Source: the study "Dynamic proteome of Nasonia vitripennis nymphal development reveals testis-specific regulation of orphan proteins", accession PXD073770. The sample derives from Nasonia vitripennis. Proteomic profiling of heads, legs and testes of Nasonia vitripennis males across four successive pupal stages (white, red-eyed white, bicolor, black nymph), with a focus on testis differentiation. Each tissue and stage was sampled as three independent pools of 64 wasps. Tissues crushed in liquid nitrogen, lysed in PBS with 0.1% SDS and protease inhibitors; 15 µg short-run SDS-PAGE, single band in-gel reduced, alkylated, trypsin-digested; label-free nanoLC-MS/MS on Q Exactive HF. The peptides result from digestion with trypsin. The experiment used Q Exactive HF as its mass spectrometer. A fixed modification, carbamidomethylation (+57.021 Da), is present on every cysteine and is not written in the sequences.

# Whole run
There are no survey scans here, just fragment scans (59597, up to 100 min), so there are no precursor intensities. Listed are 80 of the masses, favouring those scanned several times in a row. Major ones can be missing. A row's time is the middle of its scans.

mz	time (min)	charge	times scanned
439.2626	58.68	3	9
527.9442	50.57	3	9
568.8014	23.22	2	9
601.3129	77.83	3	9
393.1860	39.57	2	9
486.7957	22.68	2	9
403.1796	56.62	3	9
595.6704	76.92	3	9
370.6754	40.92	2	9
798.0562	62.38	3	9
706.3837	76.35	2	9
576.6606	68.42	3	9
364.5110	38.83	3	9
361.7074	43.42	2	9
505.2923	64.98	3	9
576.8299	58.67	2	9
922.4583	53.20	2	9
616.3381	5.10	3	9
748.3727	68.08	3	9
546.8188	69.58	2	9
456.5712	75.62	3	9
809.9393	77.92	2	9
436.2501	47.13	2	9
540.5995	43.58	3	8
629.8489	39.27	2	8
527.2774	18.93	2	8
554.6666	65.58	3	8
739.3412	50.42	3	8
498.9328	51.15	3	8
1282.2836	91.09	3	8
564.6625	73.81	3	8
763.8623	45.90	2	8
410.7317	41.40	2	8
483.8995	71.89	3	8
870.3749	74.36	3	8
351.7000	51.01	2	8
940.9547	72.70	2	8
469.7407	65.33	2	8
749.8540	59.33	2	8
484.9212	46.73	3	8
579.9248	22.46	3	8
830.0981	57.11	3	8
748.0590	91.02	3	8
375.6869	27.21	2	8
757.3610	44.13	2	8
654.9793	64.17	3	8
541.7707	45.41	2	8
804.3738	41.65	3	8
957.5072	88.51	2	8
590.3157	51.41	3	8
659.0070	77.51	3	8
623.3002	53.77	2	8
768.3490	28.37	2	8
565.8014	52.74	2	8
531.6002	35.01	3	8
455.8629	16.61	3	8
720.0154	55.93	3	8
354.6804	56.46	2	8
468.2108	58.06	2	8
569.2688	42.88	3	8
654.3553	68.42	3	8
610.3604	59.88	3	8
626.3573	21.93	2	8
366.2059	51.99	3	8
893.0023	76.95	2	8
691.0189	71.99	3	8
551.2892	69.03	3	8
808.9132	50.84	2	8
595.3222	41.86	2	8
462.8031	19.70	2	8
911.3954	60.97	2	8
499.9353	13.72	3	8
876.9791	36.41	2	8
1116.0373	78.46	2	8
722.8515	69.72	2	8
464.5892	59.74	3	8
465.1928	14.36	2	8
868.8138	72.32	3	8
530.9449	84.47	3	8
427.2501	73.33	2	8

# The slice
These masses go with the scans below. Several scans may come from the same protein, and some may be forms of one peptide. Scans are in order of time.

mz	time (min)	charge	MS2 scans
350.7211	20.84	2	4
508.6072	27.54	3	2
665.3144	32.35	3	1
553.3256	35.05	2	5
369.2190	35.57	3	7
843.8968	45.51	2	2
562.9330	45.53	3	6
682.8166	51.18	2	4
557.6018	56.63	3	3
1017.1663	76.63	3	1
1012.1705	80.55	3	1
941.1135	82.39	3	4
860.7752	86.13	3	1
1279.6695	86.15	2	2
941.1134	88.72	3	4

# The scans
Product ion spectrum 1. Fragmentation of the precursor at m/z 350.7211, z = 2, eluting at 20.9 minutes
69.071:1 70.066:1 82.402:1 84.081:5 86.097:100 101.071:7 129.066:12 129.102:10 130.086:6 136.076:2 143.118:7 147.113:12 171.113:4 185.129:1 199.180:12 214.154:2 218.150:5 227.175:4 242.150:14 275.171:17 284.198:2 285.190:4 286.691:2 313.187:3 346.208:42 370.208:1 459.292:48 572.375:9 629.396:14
Proposed sequence: AGIIAGAK, probability 99%
From: Tr-type G domain-containing protein (A0A7M7G7I0)
Labelled peaks:
69.071 1 ?
70.066 1 ?
82.402 1 ?
84.081 5 imm K-NH3
86.097 100 imm L/I
101.071 7 a2
129.066 12 b2
129.102 10 y1-H2O
130.086 6 y1-NH3
136.076 2 ?
143.118 7 internal-GI-CO
147.113 12 y1
171.113 4 internal-GI
185.129 1 internal-IA
199.180 12 internal-II-CO
214.154 2 a3
218.150 5 y2
227.175 4 internal-II
242.150 14 b3
275.171 17 y3
284.198 2 internal-GII
285.190 4 ?
286.691 2 y6++
313.187 3 internal-IAGA
346.208 42 y4
370.208 1 ?
459.292 48 y5
572.375 9 y6
629.396 14 y7

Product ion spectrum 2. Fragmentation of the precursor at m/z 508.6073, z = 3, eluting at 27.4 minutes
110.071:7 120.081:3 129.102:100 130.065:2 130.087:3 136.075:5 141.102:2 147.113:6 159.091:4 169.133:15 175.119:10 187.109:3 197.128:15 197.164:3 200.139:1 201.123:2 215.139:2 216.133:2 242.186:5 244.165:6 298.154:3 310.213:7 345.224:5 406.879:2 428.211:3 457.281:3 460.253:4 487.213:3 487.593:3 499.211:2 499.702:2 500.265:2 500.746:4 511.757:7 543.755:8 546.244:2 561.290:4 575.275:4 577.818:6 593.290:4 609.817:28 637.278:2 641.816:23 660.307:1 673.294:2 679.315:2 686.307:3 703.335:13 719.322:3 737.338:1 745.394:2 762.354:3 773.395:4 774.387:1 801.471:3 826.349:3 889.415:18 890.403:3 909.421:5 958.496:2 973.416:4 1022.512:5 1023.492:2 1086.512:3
Proposed sequence: IKPVLFM(ox)NKM(ox)DR, probability 99%
From: Tr-type G domain-containing protein (A0A7M7G7I0)
Labelled peaks:
110.071 7 ?
120.081 3 imm F
129.102 100 ?
130.065 2 ?
130.087 3 ?
136.075 5 ?
141.102 2 ?
147.113 6 ?
159.091 4 ?
169.133 15 ?
175.119 10 y1
187.109 3 ?
197.128 15 ?
197.164 3 ?
200.139 1 ?
201.123 2 ?
215.139 2 ?
216.133 2 ?
242.186 5 b2
244.165 6 ?
298.154 3 ?
310.213 7 ?
345.224 5 ?
406.879 2 ?
428.211 3 y10+++
457.281 3 ?
460.253 4 ?
487.213 3 y7++
487.593 3 ?
499.211 2 ?
499.702 2 ?
500.265 2 ?
500.746 4 ?
511.757 7 y8-CH4SO++
543.755 8 y8++
546.244 2 ?
561.290 4 y9-CH4SO++
575.275 4 ?
577.818 6 ?
593.290 4 y9++
609.817 28 y10-CH4SO++
637.278 2 ?
641.816 23 y10++
660.307 1 ?
673.294 2 ?
679.315 2 y5
686.307 3 ?
703.335 13 ?
719.322 3 ?
737.338 1 ?
745.394 2 ?
762.354 3 y6-CH4SO
773.395 4 ?
774.387 1 ?
801.471 3 ?
826.349 3 y6
889.415 18 ?
890.403 3 ?
909.421 5 y7-CH4SO
958.496 2 ?
973.416 4 y7
1022.512 5 y8-CH4SO
1023.492 2 ?
1086.512 3 y8
Apparently also in the isolation window: KWQDDLGR, 2+, precursor 509.26. Ions: y3 345.224, y4 460.253, y5 575.275, b5 673.294, y6 703.335, y7 889.415

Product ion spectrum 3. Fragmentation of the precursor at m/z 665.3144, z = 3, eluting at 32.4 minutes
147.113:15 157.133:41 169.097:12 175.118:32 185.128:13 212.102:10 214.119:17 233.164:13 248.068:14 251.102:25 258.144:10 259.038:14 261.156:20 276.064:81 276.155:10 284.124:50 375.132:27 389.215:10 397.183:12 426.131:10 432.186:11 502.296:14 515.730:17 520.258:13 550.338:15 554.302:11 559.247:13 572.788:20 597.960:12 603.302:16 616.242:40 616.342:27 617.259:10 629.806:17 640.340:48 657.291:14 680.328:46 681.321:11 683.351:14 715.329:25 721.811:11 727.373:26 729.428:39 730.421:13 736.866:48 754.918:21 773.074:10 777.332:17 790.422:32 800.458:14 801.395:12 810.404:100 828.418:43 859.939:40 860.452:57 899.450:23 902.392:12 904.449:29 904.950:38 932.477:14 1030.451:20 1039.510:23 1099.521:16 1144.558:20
Proposed sequence: DCVFITNPDQRDKEEK, probability 99%
From: Tr-type G domain-containing protein (A0A7M7G7I0)
Labelled peaks:
147.113 15 y1
157.133 41 ?
169.097 12 ?
175.118 32 ?
185.128 13 ?
212.102 10 ?
214.119 17 ?
233.164 13 ?
248.068 14 a2
251.102 25 ?
258.144 10 y2-H2O
259.038 14 ?
261.156 20 ?
276.064 81 b2
276.155 10 y2
284.124 50 ?
375.132 27 b3
389.215 10 ?
397.183 12 ?
426.131 10 ?
432.186 11 ?
502.296 14 ?
515.730 17 ?
520.258 13 internal-CVFI
550.338 15 ?
554.302 11 ?
559.247 13 ?
572.788 20 y9++
597.960 12 ?
603.302 16 ?
616.242 40 ?
616.342 27 ?
617.259 10 ?
629.806 17 y10++
640.340 48 ?
657.291 14 ?
680.328 46 y11++
681.321 11 ?
683.351 14 ?
715.329 25 ?
721.811 11 ?
727.373 26 ?
729.428 39 ?
730.421 13 ?
736.866 48 y12++
754.918 21 ?
773.074 10 ?
777.332 17 ?
790.422 32 ?
800.458 14 ?
801.395 12 y13-H2O++
810.404 100 y13++
828.418 43 ?
859.939 40 y14++
860.452 57 ?
899.450 23 ?
902.392 12 ?
904.449 29 ?
904.950 38 ?
932.477 14 y7
1030.451 20 ?
1039.510 23 ?
1099.521 16 ?
1144.558 20 y9

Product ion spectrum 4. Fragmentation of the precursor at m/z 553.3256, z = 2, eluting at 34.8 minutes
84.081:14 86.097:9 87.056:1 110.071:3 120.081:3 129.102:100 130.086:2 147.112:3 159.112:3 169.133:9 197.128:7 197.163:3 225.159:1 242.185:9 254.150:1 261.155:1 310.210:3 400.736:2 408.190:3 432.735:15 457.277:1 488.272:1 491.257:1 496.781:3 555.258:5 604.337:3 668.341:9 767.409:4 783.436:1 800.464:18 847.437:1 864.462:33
Compared with scan 2, this peptide measures about 418.16 Da lighter. Recurring here: that scan's b2. Moved by the same mass, divided by the ion's charge: scan 2's y5 to 261.155 (y2 here), y6 to 408.190 (y3 here), y7 to 555.258 (y4 here), y8 to 668.341 (y5 here), y10++ to 432.735 (y7++ here).
Proposed sequence: IKPVLFM(ox)NK, probability 99%
From: Tr-type G domain-containing protein (A0A7M7G7I0)
Labelled peaks:
84.081 14 imm K-NH3
86.097 9 imm L/I
87.056 1 imm N
110.071 3 ?
120.081 3 imm F
129.102 100 y1-H2O
130.086 2 y1-NH3
147.112 3 y1
159.112 3 ?
169.133 9 ?
197.128 7 ?
197.163 3 ?
225.159 1 b2-NH3
242.185 9 b2
254.150 1 ?
261.155 1 y2
310.210 3 internal-PVL
400.736 2 y7-CH4SO++
408.190 3 y3
432.735 15 y7++
457.277 1 internal-PVLF
488.272 1 y8-NH3++
491.257 1 y4-CH4SO
496.781 3 y8++
555.258 5 y4
604.337 3 ?
668.341 9 y5
767.409 4 y6
783.436 1 ?
800.464 18 y7-CH4SO
847.437 1 y7-NH3
864.462 33 y7

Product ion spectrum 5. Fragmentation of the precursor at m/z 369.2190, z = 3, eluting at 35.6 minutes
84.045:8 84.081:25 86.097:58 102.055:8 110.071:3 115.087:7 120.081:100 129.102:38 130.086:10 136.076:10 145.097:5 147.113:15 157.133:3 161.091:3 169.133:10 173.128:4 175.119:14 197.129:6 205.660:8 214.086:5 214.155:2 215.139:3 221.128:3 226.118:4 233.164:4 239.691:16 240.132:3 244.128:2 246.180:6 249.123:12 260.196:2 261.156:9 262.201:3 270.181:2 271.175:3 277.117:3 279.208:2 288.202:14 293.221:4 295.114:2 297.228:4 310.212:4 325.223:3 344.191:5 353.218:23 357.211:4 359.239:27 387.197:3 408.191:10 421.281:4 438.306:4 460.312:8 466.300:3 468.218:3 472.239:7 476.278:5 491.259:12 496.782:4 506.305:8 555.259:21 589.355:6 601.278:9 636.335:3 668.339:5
Same neutral mass as scan 4, in a different charge state. Shared peaks include that scan's y1, y2, y3, y4, y5 and y8++.
Proposed sequence: IKPVLFM(ox)NK, probability 99%
From: Tr-type G domain-containing protein (A0A7M7G7I0)
Labelled peaks:
84.045 8 ?
84.081 25 imm K-NH3
86.097 58 imm L/I
102.055 8 ?
110.071 3 ?
115.087 7 ?
120.081 100 imm F
129.102 38 y1-H2O
130.086 10 y1-NH3
136.076 10 ?
145.097 5 ?
147.113 15 y1
157.133 3 ?
161.091 3 ?
169.133 10 ?
173.128 4 ?
175.119 14 ?
197.129 6 ?
205.660 8 ?
214.086 5 ?
214.155 2 ?
215.139 3 ?
221.128 3 ?
226.118 4 ?
233.164 4 ?
239.691 16 ?
240.132 3 ?
244.128 2 y2-NH3
246.180 6 ?
249.123 12 ?
260.196 2 ?
261.156 9 y2
262.201 3 ?
270.181 2 ?
271.175 3 ?
277.117 3 ?
279.208 2 ?
288.202 14 ?
293.221 4 ?
295.114 2 ?
297.228 4 ?
310.212 4 internal-PVL
325.223 3 internal-KPV
344.191 5 y3-CH4SO
353.218 23 ?
357.211 4 ?
359.239 27 ?
387.197 3 ?
408.191 10 y3
421.281 4 b4-NH3
438.306 4 b4
460.312 8 ?
466.300 3 ?
468.218 3 ?
472.239 7 ?
476.278 5 ?
491.259 12 y4-CH4SO
496.782 4 y8++
506.305 8 ?
555.259 21 y4
589.355 6 ?
601.278 9 ?
636.335 3 ?
668.339 5 y5

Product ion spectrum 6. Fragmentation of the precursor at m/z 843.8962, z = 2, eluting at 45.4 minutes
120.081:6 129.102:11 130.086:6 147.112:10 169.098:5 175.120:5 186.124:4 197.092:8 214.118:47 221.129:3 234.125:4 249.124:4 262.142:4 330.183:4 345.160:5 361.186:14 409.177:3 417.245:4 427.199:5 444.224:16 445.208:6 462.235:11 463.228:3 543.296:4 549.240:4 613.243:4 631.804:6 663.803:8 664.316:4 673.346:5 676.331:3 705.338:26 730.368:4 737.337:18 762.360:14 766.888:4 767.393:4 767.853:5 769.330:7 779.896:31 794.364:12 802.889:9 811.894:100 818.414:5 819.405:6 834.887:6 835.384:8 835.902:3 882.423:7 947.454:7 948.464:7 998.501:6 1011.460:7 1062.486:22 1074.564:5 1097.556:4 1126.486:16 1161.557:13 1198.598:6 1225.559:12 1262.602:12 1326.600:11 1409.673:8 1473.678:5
Proposed sequence: VNFTVDEIRGM(ox)M(ox)DK, probability 99%
From: Tr-type G domain-containing protein (A0A7M7G7I0)
Labelled peaks:
120.081 6 imm F
129.102 11 y1-H2O
130.086 6 y1-NH3
147.112 10 y1
169.098 5 ?
175.120 5 ?
186.124 4 a2
197.092 8 b2-NH3
214.118 47 b2
221.129 3 internal-FT-CO
234.125 4 ?
249.124 4 internal-FT
262.142 4 y2
330.183 4 ?
345.160 5 ?
361.186 14 b3
409.177 3 y3
417.245 4 ?
427.199 5 ?
444.224 16 b4-H2O
445.208 6 b4-NH3
462.235 11 b4
463.228 3 ?
543.296 4 b5-H2O
549.240 4 ?
613.243 4 y5
631.804 6 y11-CH4SO++
663.803 8 y11++
664.316 4 ?
673.346 5 ?
676.331 3 b6
705.338 26 y6-CH4SO
730.368 4 ?
737.337 18 y12++
762.360 14 y13-CH4SO++
766.888 4 ?
767.393 4 ?
767.853 5 ?
769.330 7 y6
779.896 31 ?
794.364 12 y13++
802.889 9 ?
811.894 100 p-CH4SO++
818.414 5 y7-CH4SO
819.405 6 ?
834.887 6 p-H2O++
835.384 8 p-NH3++
835.902 3 ?
882.423 7 y7
947.454 7 ?
948.464 7 ?
998.501 6 ?
1011.460 7 y8
1062.486 22 y9-CH4SO
1074.564 5 b9
1097.556 4 ?
1126.486 16 y9
1161.557 13 y10-CH4SO
1198.598 6 ?
1225.559 12 y10
1262.602 12 y11-CH4SO
1326.600 11 y11
1409.673 8 y12-CH4SO
1473.678 5 y12

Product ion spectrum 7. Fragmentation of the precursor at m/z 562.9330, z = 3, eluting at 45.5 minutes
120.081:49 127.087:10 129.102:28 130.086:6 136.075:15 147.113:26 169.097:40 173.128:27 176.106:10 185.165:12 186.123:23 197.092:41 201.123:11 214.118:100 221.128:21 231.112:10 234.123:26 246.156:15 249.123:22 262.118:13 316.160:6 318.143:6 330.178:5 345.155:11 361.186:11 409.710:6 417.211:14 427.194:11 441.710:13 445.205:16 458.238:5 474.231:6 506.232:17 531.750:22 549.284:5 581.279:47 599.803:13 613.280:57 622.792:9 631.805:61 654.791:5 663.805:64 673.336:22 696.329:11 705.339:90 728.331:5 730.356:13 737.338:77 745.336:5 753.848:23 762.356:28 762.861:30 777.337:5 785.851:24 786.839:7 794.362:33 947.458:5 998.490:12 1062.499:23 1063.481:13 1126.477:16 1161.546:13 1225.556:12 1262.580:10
Same neutral mass as scan 6, at another charge and at about the same time. The peaks in common include that scan's b2, b3, y1, y9, y10, y11++, y12++ and y13++.
Proposed sequence: VNFTVDEIRGM(ox)M(ox)DK, probability 99%
From: Tr-type G domain-containing protein (A0A7M7G7I0)
Labelled peaks:
120.081 49 imm F
127.087 10 ?
129.102 28 y1-H2O
130.086 6 y1-NH3
136.075 15 ?
147.113 26 y1
169.097 40 ?
173.128 27 internal-TV-CO
176.106 10 ?
185.165 12 ?
186.123 23 a2
197.092 41 b2-NH3
201.123 11 internal-TV
214.118 100 b2
221.128 21 internal-FT-CO
231.112 10 internal-FT-H2O
234.123 26 internal-NF-CO
246.156 15 ?
249.123 22 internal-FT
262.118 13 internal-NF
316.160 6 ?
318.143 6 ?
330.178 5 ?
345.155 11 ?
361.186 11 b3
409.710 6 y7-CH4SO++
417.211 14 ?
427.194 11 ?
441.710 13 y7++
445.205 16 b4-NH3
458.238 5 ?
474.231 6 y8-CH4SO++
506.232 17 y8++
531.750 22 ?
549.284 5 ?
581.279 47 y10-CH4SO++
599.803 13 ?
613.280 57 y10++
622.792 9 ?
631.805 61 y11-CH4SO++
654.791 5 ?
663.805 64 y11++
673.336 22 ?
696.329 11 ?
705.339 90 y12-CH4SO++
728.331 5 y12-H2O++
730.356 13 ?
737.338 77 y12++
745.336 5 ?
753.848 23 ?
762.356 28 y13-CH4SO++
762.861 30 y13-CH4SO++ 13C
777.337 5 ?
785.851 24 y13-NH3++
786.839 7 ?
794.362 33 y13++
947.458 5 y8-CH4SO
998.490 12 ?
1062.499 23 ?
1063.481 13 ?
1126.477 16 y9
1161.546 13 ?
1225.556 12 y10
1262.580 10 ?

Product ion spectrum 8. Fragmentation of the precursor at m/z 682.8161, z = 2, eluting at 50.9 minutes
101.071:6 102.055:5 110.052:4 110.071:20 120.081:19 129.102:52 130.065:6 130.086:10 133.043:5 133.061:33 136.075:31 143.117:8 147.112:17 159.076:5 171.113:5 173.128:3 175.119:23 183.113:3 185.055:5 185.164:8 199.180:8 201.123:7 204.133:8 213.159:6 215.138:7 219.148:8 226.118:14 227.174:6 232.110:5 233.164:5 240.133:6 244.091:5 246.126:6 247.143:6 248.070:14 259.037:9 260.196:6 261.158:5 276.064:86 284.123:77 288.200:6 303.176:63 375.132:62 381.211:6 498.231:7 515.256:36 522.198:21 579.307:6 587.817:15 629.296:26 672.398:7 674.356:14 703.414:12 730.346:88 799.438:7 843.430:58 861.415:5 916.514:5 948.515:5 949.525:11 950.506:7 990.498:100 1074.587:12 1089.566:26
Compared with scan 3, the neutral mass is about 629.30 Da lighter. Shared peaks include that scan's b2 and b3. Moved by the same mass: that scan's y7 to 303.176 (y2 here), y9 to 515.256 (y4 here).
Proposed sequence: DCVFITNPDQR, probability 99%
From: Tr-type G domain-containing protein (A0A7M7G7I0)
Labelled peaks:
101.071 6 imm Q
102.055 5 ?
110.052 4 ?
110.071 20 ?
120.081 19 imm F
129.102 52 ?
130.065 6 ?
130.086 10 ?
133.043 5 imm C(cam)
133.061 33 ?
136.075 31 ?
143.117 8 ?
147.112 17 ?
159.076 5 ?
171.113 5 ?
173.128 3 ?
175.119 23 y1
183.113 3 ?
185.055 5 ?
185.164 8 ?
199.180 8 ?
201.123 7 ?
204.133 8 ?
213.159 6 ?
215.138 7 internal-IT
219.148 8 internal-VF-CO
226.118 14 ?
227.174 6 ?
232.110 5 ?
233.164 5 internal-FI-CO
240.133 6 ?
244.091 5 internal-DQ
246.126 6 ?
247.143 6 internal-VF
248.070 14 a2
259.037 9 ?
260.196 6 ?
261.158 5 internal-FI
276.064 86 b2
284.123 77 ?
288.200 6 ?
303.176 63 y2
375.132 62 b3
381.211 6 ?
498.231 7 y4-NH3
515.256 36 y4
522.198 21 b4
579.307 6 ?
587.817 15 ?
629.296 26 y5
672.398 7 ?
674.356 14 ?
703.414 12 ?
730.346 88 y6
799.438 7 ?
843.430 58 y7
861.415 5 ?
916.514 5 ?
948.515 5 ?
949.525 11 ?
950.506 7 ?
990.498 100 y8
1074.587 12 ?
1089.566 26 y9

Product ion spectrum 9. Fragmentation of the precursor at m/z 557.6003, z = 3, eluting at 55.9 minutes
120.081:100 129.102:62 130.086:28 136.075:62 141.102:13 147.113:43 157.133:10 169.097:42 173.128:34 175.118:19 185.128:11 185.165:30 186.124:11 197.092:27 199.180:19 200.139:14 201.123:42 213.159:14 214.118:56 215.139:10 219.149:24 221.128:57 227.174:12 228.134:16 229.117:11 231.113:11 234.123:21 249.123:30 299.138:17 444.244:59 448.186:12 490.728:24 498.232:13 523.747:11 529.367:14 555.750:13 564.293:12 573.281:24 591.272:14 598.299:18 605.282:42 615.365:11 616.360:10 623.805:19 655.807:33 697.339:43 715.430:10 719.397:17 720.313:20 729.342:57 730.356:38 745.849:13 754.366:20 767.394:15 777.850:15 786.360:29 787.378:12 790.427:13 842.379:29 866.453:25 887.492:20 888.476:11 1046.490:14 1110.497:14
Compared with scan 7, the neutral mass is about 16.00 Da lighter. Recurring here: scan 7's b2 and y1. Moved by the same mass, divided by the ion's charge: scan 7's y8++ to 498.232, y9 to 1110.497, y10++ to 605.282, y11++ to 655.807, y12++ to 729.342.
Proposed sequence: VNFTVDEIRGMM(ox)DK, probability 90%; else VNFTVDEIRGM(ox)MDK, probability 10%
Positional isomers that this scan does not fully resolve.
From: Tr-type G domain-containing protein (A0A7M7G7I0)
Labelled peaks (first sequence):
120.081 100 imm F
129.102 62 y1-H2O
130.086 28 y1-NH3
136.075 62 ?
141.102 13 ?
147.113 43 y1
157.133 10 ?
169.097 42 ?
173.128 34 ?
175.118 19 ?
185.128 11 ?
185.165 30 ?
186.124 11 a2
197.092 27 b2-NH3
199.180 19 ?
200.139 14 ?
201.123 42 ?
213.159 14 ?
214.118 56 b2
215.139 10 ?
219.149 24 ?
221.128 57 ?
227.174 12 ?
228.134 16 ?
229.117 11 ?
231.113 11 ?
234.123 21 ?
249.123 30 ?
299.138 17 ?
444.244 59 ?
448.186 12 ?
490.728 24 ?
498.232 13 y8++
523.747 11 y9-CH4SO++
529.367 14 ?
555.750 13 y9++
564.293 12 ?
573.281 24 y10-CH4SO++
591.272 14 ?
598.299 18 ?
605.282 42 y10++
615.365 11 ?
616.360 10 ?
623.805 19 y11-CH4SO++
655.807 33 y11++
697.339 43 y12-CH4SO++
715.430 10 ?
719.397 17 ?
720.313 20 ?
729.342 57 y12++
730.356 38 ?
745.849 13 ?
754.366 20 y13-CH4SO++
767.394 15 ?
777.850 15 y13-NH3++
786.360 29 y13++
787.378 12 ?
790.427 13 ?
842.379 29 ?
866.453 25 ?
887.492 20 ?
888.476 11 ?
1046.490 14 y9-CH4SO
1110.497 14 y9

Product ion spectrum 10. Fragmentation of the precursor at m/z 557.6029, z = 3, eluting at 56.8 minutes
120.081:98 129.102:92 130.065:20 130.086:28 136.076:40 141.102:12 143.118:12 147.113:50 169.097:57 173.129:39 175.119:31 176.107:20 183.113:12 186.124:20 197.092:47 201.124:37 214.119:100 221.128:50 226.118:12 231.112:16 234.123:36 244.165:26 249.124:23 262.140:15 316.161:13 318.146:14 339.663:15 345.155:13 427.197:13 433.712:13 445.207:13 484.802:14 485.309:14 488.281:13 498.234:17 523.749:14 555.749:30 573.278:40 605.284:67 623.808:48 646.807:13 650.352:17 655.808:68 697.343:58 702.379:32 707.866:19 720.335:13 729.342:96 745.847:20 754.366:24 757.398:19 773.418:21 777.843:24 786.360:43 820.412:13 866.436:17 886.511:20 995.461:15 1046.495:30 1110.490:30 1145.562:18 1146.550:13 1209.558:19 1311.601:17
The same precursor as scan 9. Shared peaks include scan 9's y1, y8++, y9, y9++, y10++, y11++, y12++ and y13++.
Proposed sequence: VNFTVDEIRGMM(ox)DK, probability 90%; else VNFTVDEIRGM(ox)MDK, probability 5%
Positional isomers that this scan does not fully resolve.
From: Tr-type G domain-containing protein (A0A7M7G7I0)
Labelled peaks (first sequence):
120.081 98 imm F
129.102 92 y1-H2O
130.065 20 ?
130.086 28 y1-NH3
136.076 40 ?
141.102 12 ?
143.118 12 ?
147.113 50 y1
169.097 57 ?
173.129 39 internal-TV-CO
175.119 31 ?
176.107 20 ?
183.113 12 internal-TV-H2O
186.124 20 a2
197.092 47 b2-NH3
201.124 37 internal-TV
214.119 100 b2
221.128 50 internal-FT-CO
226.118 12 ?
231.112 16 internal-FT-H2O
234.123 36 ?
244.165 26 ?
249.124 23 internal-FT
262.140 15 y2
316.161 13 ?
318.146 14 ?
339.663 15 ?
345.155 13 ?
427.197 13 ?
433.712 13 y7++
445.207 13 b4-NH3
484.802 14 ?
485.309 14 ?
488.281 13 ?
498.234 17 y8++
523.749 14 y9-CH4SO++
555.749 30 y9++
573.278 40 ?
605.284 67 y10++
623.808 48 y11-CH4SO++
646.807 13 y11-H2O++
650.352 17 ?
655.808 68 y11++
697.343 58 y12-CH4SO++
702.379 32 ?
707.866 19 ?
720.335 13 y12-H2O++
729.342 96 y12++
745.847 20 ?
754.366 24 y13-CH4SO++
757.398 19 ?
773.418 21 ?
777.843 24 y13-NH3++
786.360 43 y13++
820.412 13 ?
866.436 17 ?
886.511 20 ?
995.461 15 y8
1046.495 30 y9-CH4SO
1110.490 30 y9
1145.562 18 y10-CH4SO
1146.550 13 ?
1209.558 19 y10
1311.601 17 ?

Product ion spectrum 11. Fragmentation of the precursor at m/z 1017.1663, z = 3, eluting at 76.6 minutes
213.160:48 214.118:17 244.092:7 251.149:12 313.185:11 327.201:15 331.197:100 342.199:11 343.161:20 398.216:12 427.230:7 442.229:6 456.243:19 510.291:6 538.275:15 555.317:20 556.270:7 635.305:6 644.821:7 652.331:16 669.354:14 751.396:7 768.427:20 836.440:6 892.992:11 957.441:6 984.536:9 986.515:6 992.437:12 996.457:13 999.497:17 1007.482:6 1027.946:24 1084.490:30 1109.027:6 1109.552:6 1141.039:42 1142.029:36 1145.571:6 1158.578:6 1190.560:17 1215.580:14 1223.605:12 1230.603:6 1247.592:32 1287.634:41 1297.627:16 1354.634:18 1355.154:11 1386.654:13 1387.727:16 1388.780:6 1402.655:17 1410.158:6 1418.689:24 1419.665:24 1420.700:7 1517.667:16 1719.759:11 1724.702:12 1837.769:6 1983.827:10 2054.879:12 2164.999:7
Proposed sequence: IVENVNVIIATYSDDDGPM(ox)GEVRVDPSK with an M+1 precursor, probability 98%
From: Tr-type G domain-containing protein (A0A7M7G7I0)
Labelled peaks:
213.160 48 b2
214.118 17 internal-NV
244.092 7 internal-EN
251.149 12 ?
313.185 11 y3-H2O
327.201 15 internal-NVI
331.197 100 y3
342.199 11 b3
343.161 20 internal-VEN
398.216 12 ?
427.230 7 internal-NVNV
442.229 6 internal-VENV
456.243 19 b4
510.291 6 ?
538.275 15 ?
555.317 20 b5
556.270 7 ?
635.305 6 y12-H2O++
644.821 7 ?
652.331 16 b6-NH3
669.354 14 b6
751.396 7 b7-NH3
768.427 20 b7
836.440 6 ?
892.992 11 ?
957.441 6 ?
984.536 9 ?
986.515 6 y9
992.437 12 y18++
996.457 13 ?
999.497 17 ?
1007.482 6 ?
1027.946 24 y19++
1084.490 30 y20++
1109.027 6 y21-CH4SO++
1109.552 6 ?
1141.039 42 y21++
1142.029 36 ?
1145.571 6 ?
1158.578 6 ?
1190.560 17 y22++
1215.580 14 y23-CH4SO++
1223.605 12 ?
1230.603 6 y11
1247.592 32 y23++
1287.634 41 y12
1297.627 16 ?
1354.634 18 ?
1355.154 11 ?
1386.654 13 ?
1387.727 16 ?
1388.780 6 ?
1402.655 17 y13
1410.158 6 y26-NH3++
1418.689 24 y26++
1419.665 24 ?
1420.700 7 ?
1517.667 16 y14
1719.759 11 y16
1724.702 12 ?
1837.769 6 ?
1983.827 10 y18
2054.879 12 y19
2164.999 7 ?

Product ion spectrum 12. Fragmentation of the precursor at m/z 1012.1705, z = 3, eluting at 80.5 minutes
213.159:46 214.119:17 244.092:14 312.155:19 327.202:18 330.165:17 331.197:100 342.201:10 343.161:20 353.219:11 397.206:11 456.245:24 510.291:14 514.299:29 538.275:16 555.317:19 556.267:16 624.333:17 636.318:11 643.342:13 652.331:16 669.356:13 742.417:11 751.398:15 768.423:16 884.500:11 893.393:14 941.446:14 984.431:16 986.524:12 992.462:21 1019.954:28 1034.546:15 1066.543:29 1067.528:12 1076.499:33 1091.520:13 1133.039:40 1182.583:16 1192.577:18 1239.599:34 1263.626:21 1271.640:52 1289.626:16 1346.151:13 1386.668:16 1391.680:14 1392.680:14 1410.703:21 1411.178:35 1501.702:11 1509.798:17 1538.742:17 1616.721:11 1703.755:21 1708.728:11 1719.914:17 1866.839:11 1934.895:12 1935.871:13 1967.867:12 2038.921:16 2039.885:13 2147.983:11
Proposed sequence: IVENVNVIIATYSDDDGPMGEVRVDPSK with an M+2 precursor, probability 99%
From: Tr-type G domain-containing protein (A0A7M7G7I0)
Labelled peaks:
213.159 46 b2
214.119 17 internal-NV
244.092 14 internal-EN
312.155 19 internal-VDP
327.202 18 internal-NVI
330.165 17 ?
331.197 100 y3
342.201 10 b3
343.161 20 internal-VEN
353.219 11 ?
397.206 11 ?
456.245 24 b4
510.291 14 ?
514.299 29 ?
538.275 16 ?
555.317 19 b5
556.267 16 ?
624.333 17 ?
636.318 11 y12++
643.342 13 ?
652.331 16 b6-NH3
669.356 13 b6
742.417 11 ?
751.398 15 b7-NH3
768.423 16 b7
884.500 11 ?
893.393 14 ?
941.446 14 ?
984.431 16 y18++
986.524 12 y9
992.462 21 ?
1019.954 28 y19++
1034.546 15 ?
1066.543 29 ?
1067.528 12 ?
1076.499 33 y20++
1091.520 13 ?
1133.039 40 y21++
1182.583 16 y22++
1192.577 18 ?
1239.599 34 y23++
1263.626 21 ?
1271.640 52 y12
1289.626 16 ?
1346.151 13 y25++
1386.668 16 y13
1391.680 14 b26-NH3++
1392.680 14 ?
1410.703 21 ?
1411.178 35 ?
1501.702 11 y14
1509.798 17 ?
1538.742 17 ?
1616.721 11 y15
1703.755 21 y16
1708.728 11 ?
1719.914 17 ?
1866.839 11 y17
1934.895 12 ?
1935.871 13 ?
1967.867 12 y18
2038.921 16 y19
2039.885 13 ?
2147.983 11 ?

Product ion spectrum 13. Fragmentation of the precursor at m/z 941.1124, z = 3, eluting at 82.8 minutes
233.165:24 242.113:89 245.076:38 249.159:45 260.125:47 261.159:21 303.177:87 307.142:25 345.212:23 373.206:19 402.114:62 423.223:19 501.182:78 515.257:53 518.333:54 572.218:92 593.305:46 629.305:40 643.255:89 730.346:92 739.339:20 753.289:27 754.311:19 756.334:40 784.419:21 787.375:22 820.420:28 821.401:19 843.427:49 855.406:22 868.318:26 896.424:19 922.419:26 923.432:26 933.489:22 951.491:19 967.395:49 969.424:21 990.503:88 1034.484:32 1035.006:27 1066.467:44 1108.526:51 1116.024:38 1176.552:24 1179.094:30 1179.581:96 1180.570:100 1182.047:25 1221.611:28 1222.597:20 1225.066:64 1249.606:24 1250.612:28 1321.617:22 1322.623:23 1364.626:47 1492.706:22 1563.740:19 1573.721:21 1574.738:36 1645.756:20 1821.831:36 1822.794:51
Against scan 8, this peptide measures about 1456.70 Da heavier. Recurring here: that scan's y2, y4, y5, y6, y7 and y8.
Proposed sequence: STAISMYFELDAKDCVFITNPDQR, probability 99%
From: Tr-type G domain-containing protein (A0A7M7G7I0)
Labelled peaks:
233.165 24 ?
242.113 89 b3-H2O
245.076 38 ?
249.159 45 ?
260.125 47 b3
261.159 21 ?
303.177 87 y2
307.142 25 ?
345.212 23 a4
373.206 19 b4
402.114 62 ?
423.223 19 ?
501.182 78 ?
515.257 53 y4
518.333 54 ?
572.218 92 ?
593.305 46 ?
629.305 40 y5
643.255 89 ?
730.346 92 y6
739.339 20 ?
753.289 27 ?
754.311 19 ?
756.334 40 ?
784.419 21 ?
787.375 22 ?
820.420 28 ?
821.401 19 ?
843.427 49 y7
855.406 22 ?
868.318 26 ?
896.424 19 y15++
922.419 26 ?
923.432 26 ?
933.489 22 ?
951.491 19 ?
967.395 49 ?
969.424 21 ?
990.503 88 y8
1034.484 32 y17++
1035.006 27 ?
1066.467 44 ?
1108.526 51 ?
1116.024 38 y18++
1176.552 24 ?
1179.094 30 ?
1179.581 96 ?
1180.570 100 ?
1182.047 25 ?
1221.611 28 ?
1222.597 20 ?
1225.066 64 y20++
1249.606 24 y10
1250.612 28 y10 13C
1321.617 22 ?
1322.623 23 ?
1364.626 47 y11
1492.706 22 y12
1563.740 19 y13
1573.721 21 ?
1574.738 36 ?
1645.756 20 ?
1821.831 36 ?
1822.794 51 ?

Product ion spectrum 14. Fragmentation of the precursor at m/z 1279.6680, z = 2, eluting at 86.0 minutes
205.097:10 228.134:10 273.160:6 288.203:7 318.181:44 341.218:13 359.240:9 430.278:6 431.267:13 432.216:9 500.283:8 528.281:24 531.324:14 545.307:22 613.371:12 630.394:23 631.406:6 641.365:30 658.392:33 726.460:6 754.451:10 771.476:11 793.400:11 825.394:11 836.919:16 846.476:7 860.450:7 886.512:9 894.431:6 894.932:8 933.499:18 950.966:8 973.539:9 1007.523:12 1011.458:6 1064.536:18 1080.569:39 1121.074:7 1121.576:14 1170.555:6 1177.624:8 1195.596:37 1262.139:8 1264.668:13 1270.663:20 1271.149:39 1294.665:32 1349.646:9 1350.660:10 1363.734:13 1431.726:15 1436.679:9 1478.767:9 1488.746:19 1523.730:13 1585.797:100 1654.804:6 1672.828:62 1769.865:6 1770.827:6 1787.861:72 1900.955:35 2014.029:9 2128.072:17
Proposed sequence: GFLINLIDSPGHVDFSSEVTAALR, probability 99%
From: Tr-type G domain-containing protein (A0A7M7G7I0)
Labelled peaks:
205.097 10 b2
228.134 10 internal-IN
273.160 6 ?
288.203 7 y2
318.181 44 b3
341.218 13 internal-LIN
359.240 9 y3
430.278 6 y4
431.267 13 b4
432.216 9 ?
500.283 8 ?
528.281 24 b5-NH3
531.324 14 y5
545.307 22 b5
613.371 12 y6-NH3
630.394 23 y6
631.406 6 ?
641.365 30 b6-NH3
658.392 33 b6
726.460 6 ?
754.451 10 b7-NH3
771.476 11 b7
793.400 11 y15++
825.394 11 ?
836.919 16 y16++
846.476 7 y8
860.450 7 ?
886.512 9 b8
894.431 6 y17++
894.932 8 y17++ 13C
933.499 18 y9
950.966 8 y18++
973.539 9 b9
1007.523 12 y19++
1011.458 6 ?
1064.536 18 y20++
1080.569 39 y10
1121.074 7 y21++
1121.576 14 y21++ 13C
1170.555 6 ?
1177.624 8 y22++
1195.596 37 y11
1262.139 8 ?
1264.668 13 b12
1270.663 20 p-H2O++
1271.149 39 p-NH3++
1294.665 32 y12
1349.646 9 ?
1350.660 10 ?
1363.734 13 b13
1431.726 15 y13
1436.679 9 ?
1478.767 9 b14
1488.746 19 y14
1523.730 13 ?
1585.797 100 y15
1654.804 6 y16-H2O
1672.828 62 y16
1769.865 6 ?
1770.827 6 y17-NH3
1787.861 72 y17
1900.955 35 y18
2014.029 9 y19
2128.072 17 y20

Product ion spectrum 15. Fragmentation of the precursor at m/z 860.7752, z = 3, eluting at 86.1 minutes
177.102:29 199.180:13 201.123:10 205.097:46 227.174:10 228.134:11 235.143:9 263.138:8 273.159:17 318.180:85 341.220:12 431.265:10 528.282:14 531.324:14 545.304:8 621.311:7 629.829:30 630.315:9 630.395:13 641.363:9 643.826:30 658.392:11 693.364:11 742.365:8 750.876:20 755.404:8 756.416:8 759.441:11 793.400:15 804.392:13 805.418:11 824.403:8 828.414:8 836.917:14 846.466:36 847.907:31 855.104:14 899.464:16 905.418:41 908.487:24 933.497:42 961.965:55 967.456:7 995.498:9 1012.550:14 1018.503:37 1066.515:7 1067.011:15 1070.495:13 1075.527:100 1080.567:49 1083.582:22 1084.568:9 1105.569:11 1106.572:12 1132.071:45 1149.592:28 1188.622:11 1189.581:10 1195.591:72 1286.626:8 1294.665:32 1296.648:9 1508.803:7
Against scan 14, the neutral mass is about 21.98 Da heavier. Shared peaks include scan 14's y6, y8, y9, y10, y11, y12, y15++ and y16++. Moved by the same mass, divided by the ion's charge: that scan's b8 to 908.487, y17++ to 905.418, y18++ to 961.965, y19++ to 1018.503, y20++ to 1075.527.
Proposed sequence: GFLINLIDSPGHVDFSSEVTAALR, carrying a sodium ion in place of a proton (+21.982 Da) at an undetermined site, probability 90%
From: Tr-type G domain-containing protein (A0A7M7G7I0)
Labelled peaks:
177.102 29 a2
199.180 13 internal-LI-CO
201.123 10 internal-VT
205.097 46 b2
227.174 10 internal-LI
228.134 11 internal-IN
235.143 9 ?
263.138 8 ?
273.159 17 ?
318.180 85 b3
341.220 12 internal-LIN
431.265 10 b4
528.282 14 b5-NH3
531.324 14 y5
545.304 8 b5
621.311 7 ?
629.829 30 ?
630.315 9 ?
630.395 13 y6
641.363 9 b6-NH3
643.826 30 b12++
658.392 11 b6
693.364 11 b13++
742.365 8 b14-NH3++
750.876 20 b14++
755.404 8 ?
756.416 8 ?
759.441 11 y7
793.400 15 y15++
804.392 13 ?
805.418 11 ?
824.403 8 b15++
828.414 8 ?
836.917 14 y16++
846.466 36 y8
847.907 31 ?
855.104 14 p-NH3+++
899.464 16 ?
905.418 41 y17++
908.487 24 b8
933.497 42 y9
961.965 55 y18++
967.456 7 b18-NH3++
995.498 9 ?
1012.550 14 ?
1018.503 37 y19++
1066.515 7 y20-H2O++
1067.011 15 b20-H2O++
1070.495 13 ?
1075.527 100 y20++
1080.567 49 y10
1083.582 22 ?
1084.568 9 ?
1105.569 11 ?
1106.572 12 ?
1132.071 45 y21++
1149.592 28 b11
1188.622 11 y22++
1189.581 10 ?
1195.591 72 y11
1286.626 8 ?
1294.665 32 y12
1296.648 9 ?
1508.803 7 ?

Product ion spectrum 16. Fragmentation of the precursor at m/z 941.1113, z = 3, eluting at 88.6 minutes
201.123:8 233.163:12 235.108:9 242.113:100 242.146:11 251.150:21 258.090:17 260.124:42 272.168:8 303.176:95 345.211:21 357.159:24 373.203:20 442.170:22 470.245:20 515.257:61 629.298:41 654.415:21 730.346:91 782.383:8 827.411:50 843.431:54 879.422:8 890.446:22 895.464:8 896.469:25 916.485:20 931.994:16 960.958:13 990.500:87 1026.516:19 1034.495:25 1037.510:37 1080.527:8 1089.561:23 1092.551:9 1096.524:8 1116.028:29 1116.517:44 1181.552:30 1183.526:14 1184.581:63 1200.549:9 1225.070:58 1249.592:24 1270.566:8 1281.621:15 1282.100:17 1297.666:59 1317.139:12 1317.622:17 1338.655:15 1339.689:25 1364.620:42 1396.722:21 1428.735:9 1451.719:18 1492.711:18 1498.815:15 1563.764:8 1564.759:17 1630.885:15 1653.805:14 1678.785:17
Same precursor as scan 13, but 6 min later. Recurring here: that scan's y8, y10, y11, y12, y13, y17++, y18++ and y20++.
Proposed sequence: STAISMYFELDAKDCVFITNPDQR, probability 99%
From: Tr-type G domain-containing protein (A0A7M7G7I0)
Labelled peaks:
201.123 8 internal-IS
233.163 12 ?
235.108 9 ?
242.113 100 b3-H2O
242.146 11 ?
251.150 21 ?
258.090 17 ?
260.124 42 b3
272.168 8 ?
303.176 95 y2
345.211 21 a4
357.159 24 y6-NH3++
373.203 20 b4
442.170 22 ?
470.245 20 ?
515.257 61 y4
629.298 41 y5
654.415 21 ?
730.346 91 y6
782.383 8 y13++
827.411 50 ?
843.431 54 y7
879.422 8 ?
890.446 22 ?
895.464 8 ?
896.469 25 ?
916.485 20 ?
931.994 16 ?
960.958 13 y16++
990.500 87 y8
1026.516 19 ?
1034.495 25 y17++
1037.510 37 ?
1080.527 8 ?
1089.561 23 y9
1092.551 9 ?
1096.524 8 ?
1116.028 29 y18++
1116.517 44 ?
1181.552 30 y19++
1183.526 14 ?
1184.581 63 ?
1200.549 9 ?
1225.070 58 y20++
1249.592 24 y10
1270.566 8 ?
1281.621 15 y21++
1282.100 17 ?
1297.666 59 ?
1317.139 12 y22++
1317.622 17 ?
1338.655 15 ?
1339.689 25 ?
1364.620 42 y11
1396.722 21 ?
1428.735 9 ?
1451.719 18 ?
1492.711 18 y12
1498.815 15 ?
1563.764 8 y13
1564.759 17 ?
1630.885 15 ?
1653.805 14 ?
1678.785 17 y14
Apparently also in the isolation window: SAAPCVLFFDELDSIAK, 2+, precursor 941.97. Ions: y8 890.446, y9 1037.510, y10 1184.581, y11 1297.666

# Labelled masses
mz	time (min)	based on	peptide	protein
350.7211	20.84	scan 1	AGIIAGAK	Tr-type G domain-containing protein (A0A7M7G7I0)
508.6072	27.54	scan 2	IKPVLFM(ox)NKM(ox)DR	Tr-type G domain-containing protein (A0A7M7G7I0)
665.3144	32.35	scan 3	DCVFITNPDQRDKEEK	Tr-type G domain-containing protein (A0A7M7G7I0)
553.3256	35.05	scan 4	IKPVLFM(ox)NK	Tr-type G domain-containing protein (A0A7M7G7I0)
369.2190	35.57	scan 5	IKPVLFM(ox)NK	Tr-type G domain-containing protein (A0A7M7G7I0)
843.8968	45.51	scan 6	VNFTVDEIRGM(ox)M(ox)DK	Tr-type G domain-containing protein (A0A7M7G7I0)
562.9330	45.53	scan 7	VNFTVDEIRGM(ox)M(ox)DK	Tr-type G domain-containing protein (A0A7M7G7I0)
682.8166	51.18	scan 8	DCVFITNPDQR	Tr-type G domain-containing protein (A0A7M7G7I0)
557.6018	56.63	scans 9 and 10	VNFTVDEIRGMM(ox)DK (site uncertain)	Tr-type G domain-containing protein (A0A7M7G7I0)
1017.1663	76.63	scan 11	IVENVNVIIATYSDDDGPM(ox)GEVRVDPSK with an M+1 precursor	Tr-type G domain-containing protein (A0A7M7G7I0)
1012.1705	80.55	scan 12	IVENVNVIIATYSDDDGPMGEVRVDPSK with an M+2 precursor	Tr-type G domain-containing protein (A0A7M7G7I0)
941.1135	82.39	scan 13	STAISMYFELDAKDCVFITNPDQR	Tr-type G domain-containing protein (A0A7M7G7I0)
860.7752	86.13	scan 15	GFLINLIDSPGHVDFSSEVTAALR, carrying a sodium ion in place of a proton (+21.982 Da) at an undetermined site	Tr-type G domain-containing protein (A0A7M7G7I0)
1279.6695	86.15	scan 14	GFLINLIDSPGHVDFSSEVTAALR	Tr-type G domain-containing protein (A0A7M7G7I0)
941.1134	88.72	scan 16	STAISMYFELDAKDCVFITNPDQR	Tr-type G domain-containing protein (A0A7M7G7I0)

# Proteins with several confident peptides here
- Scans 1, 2, 3, 4, 5, 6, 7, 8, 9, 10, 11, 12, 13, 14, 15 and 16: 9 peptides of Tr-type G domain-containing protein (A0A7M7G7I0). These scans cover residues 2-15, 43-50, 72-124, 155-166 and 185-212 of its 844 residues.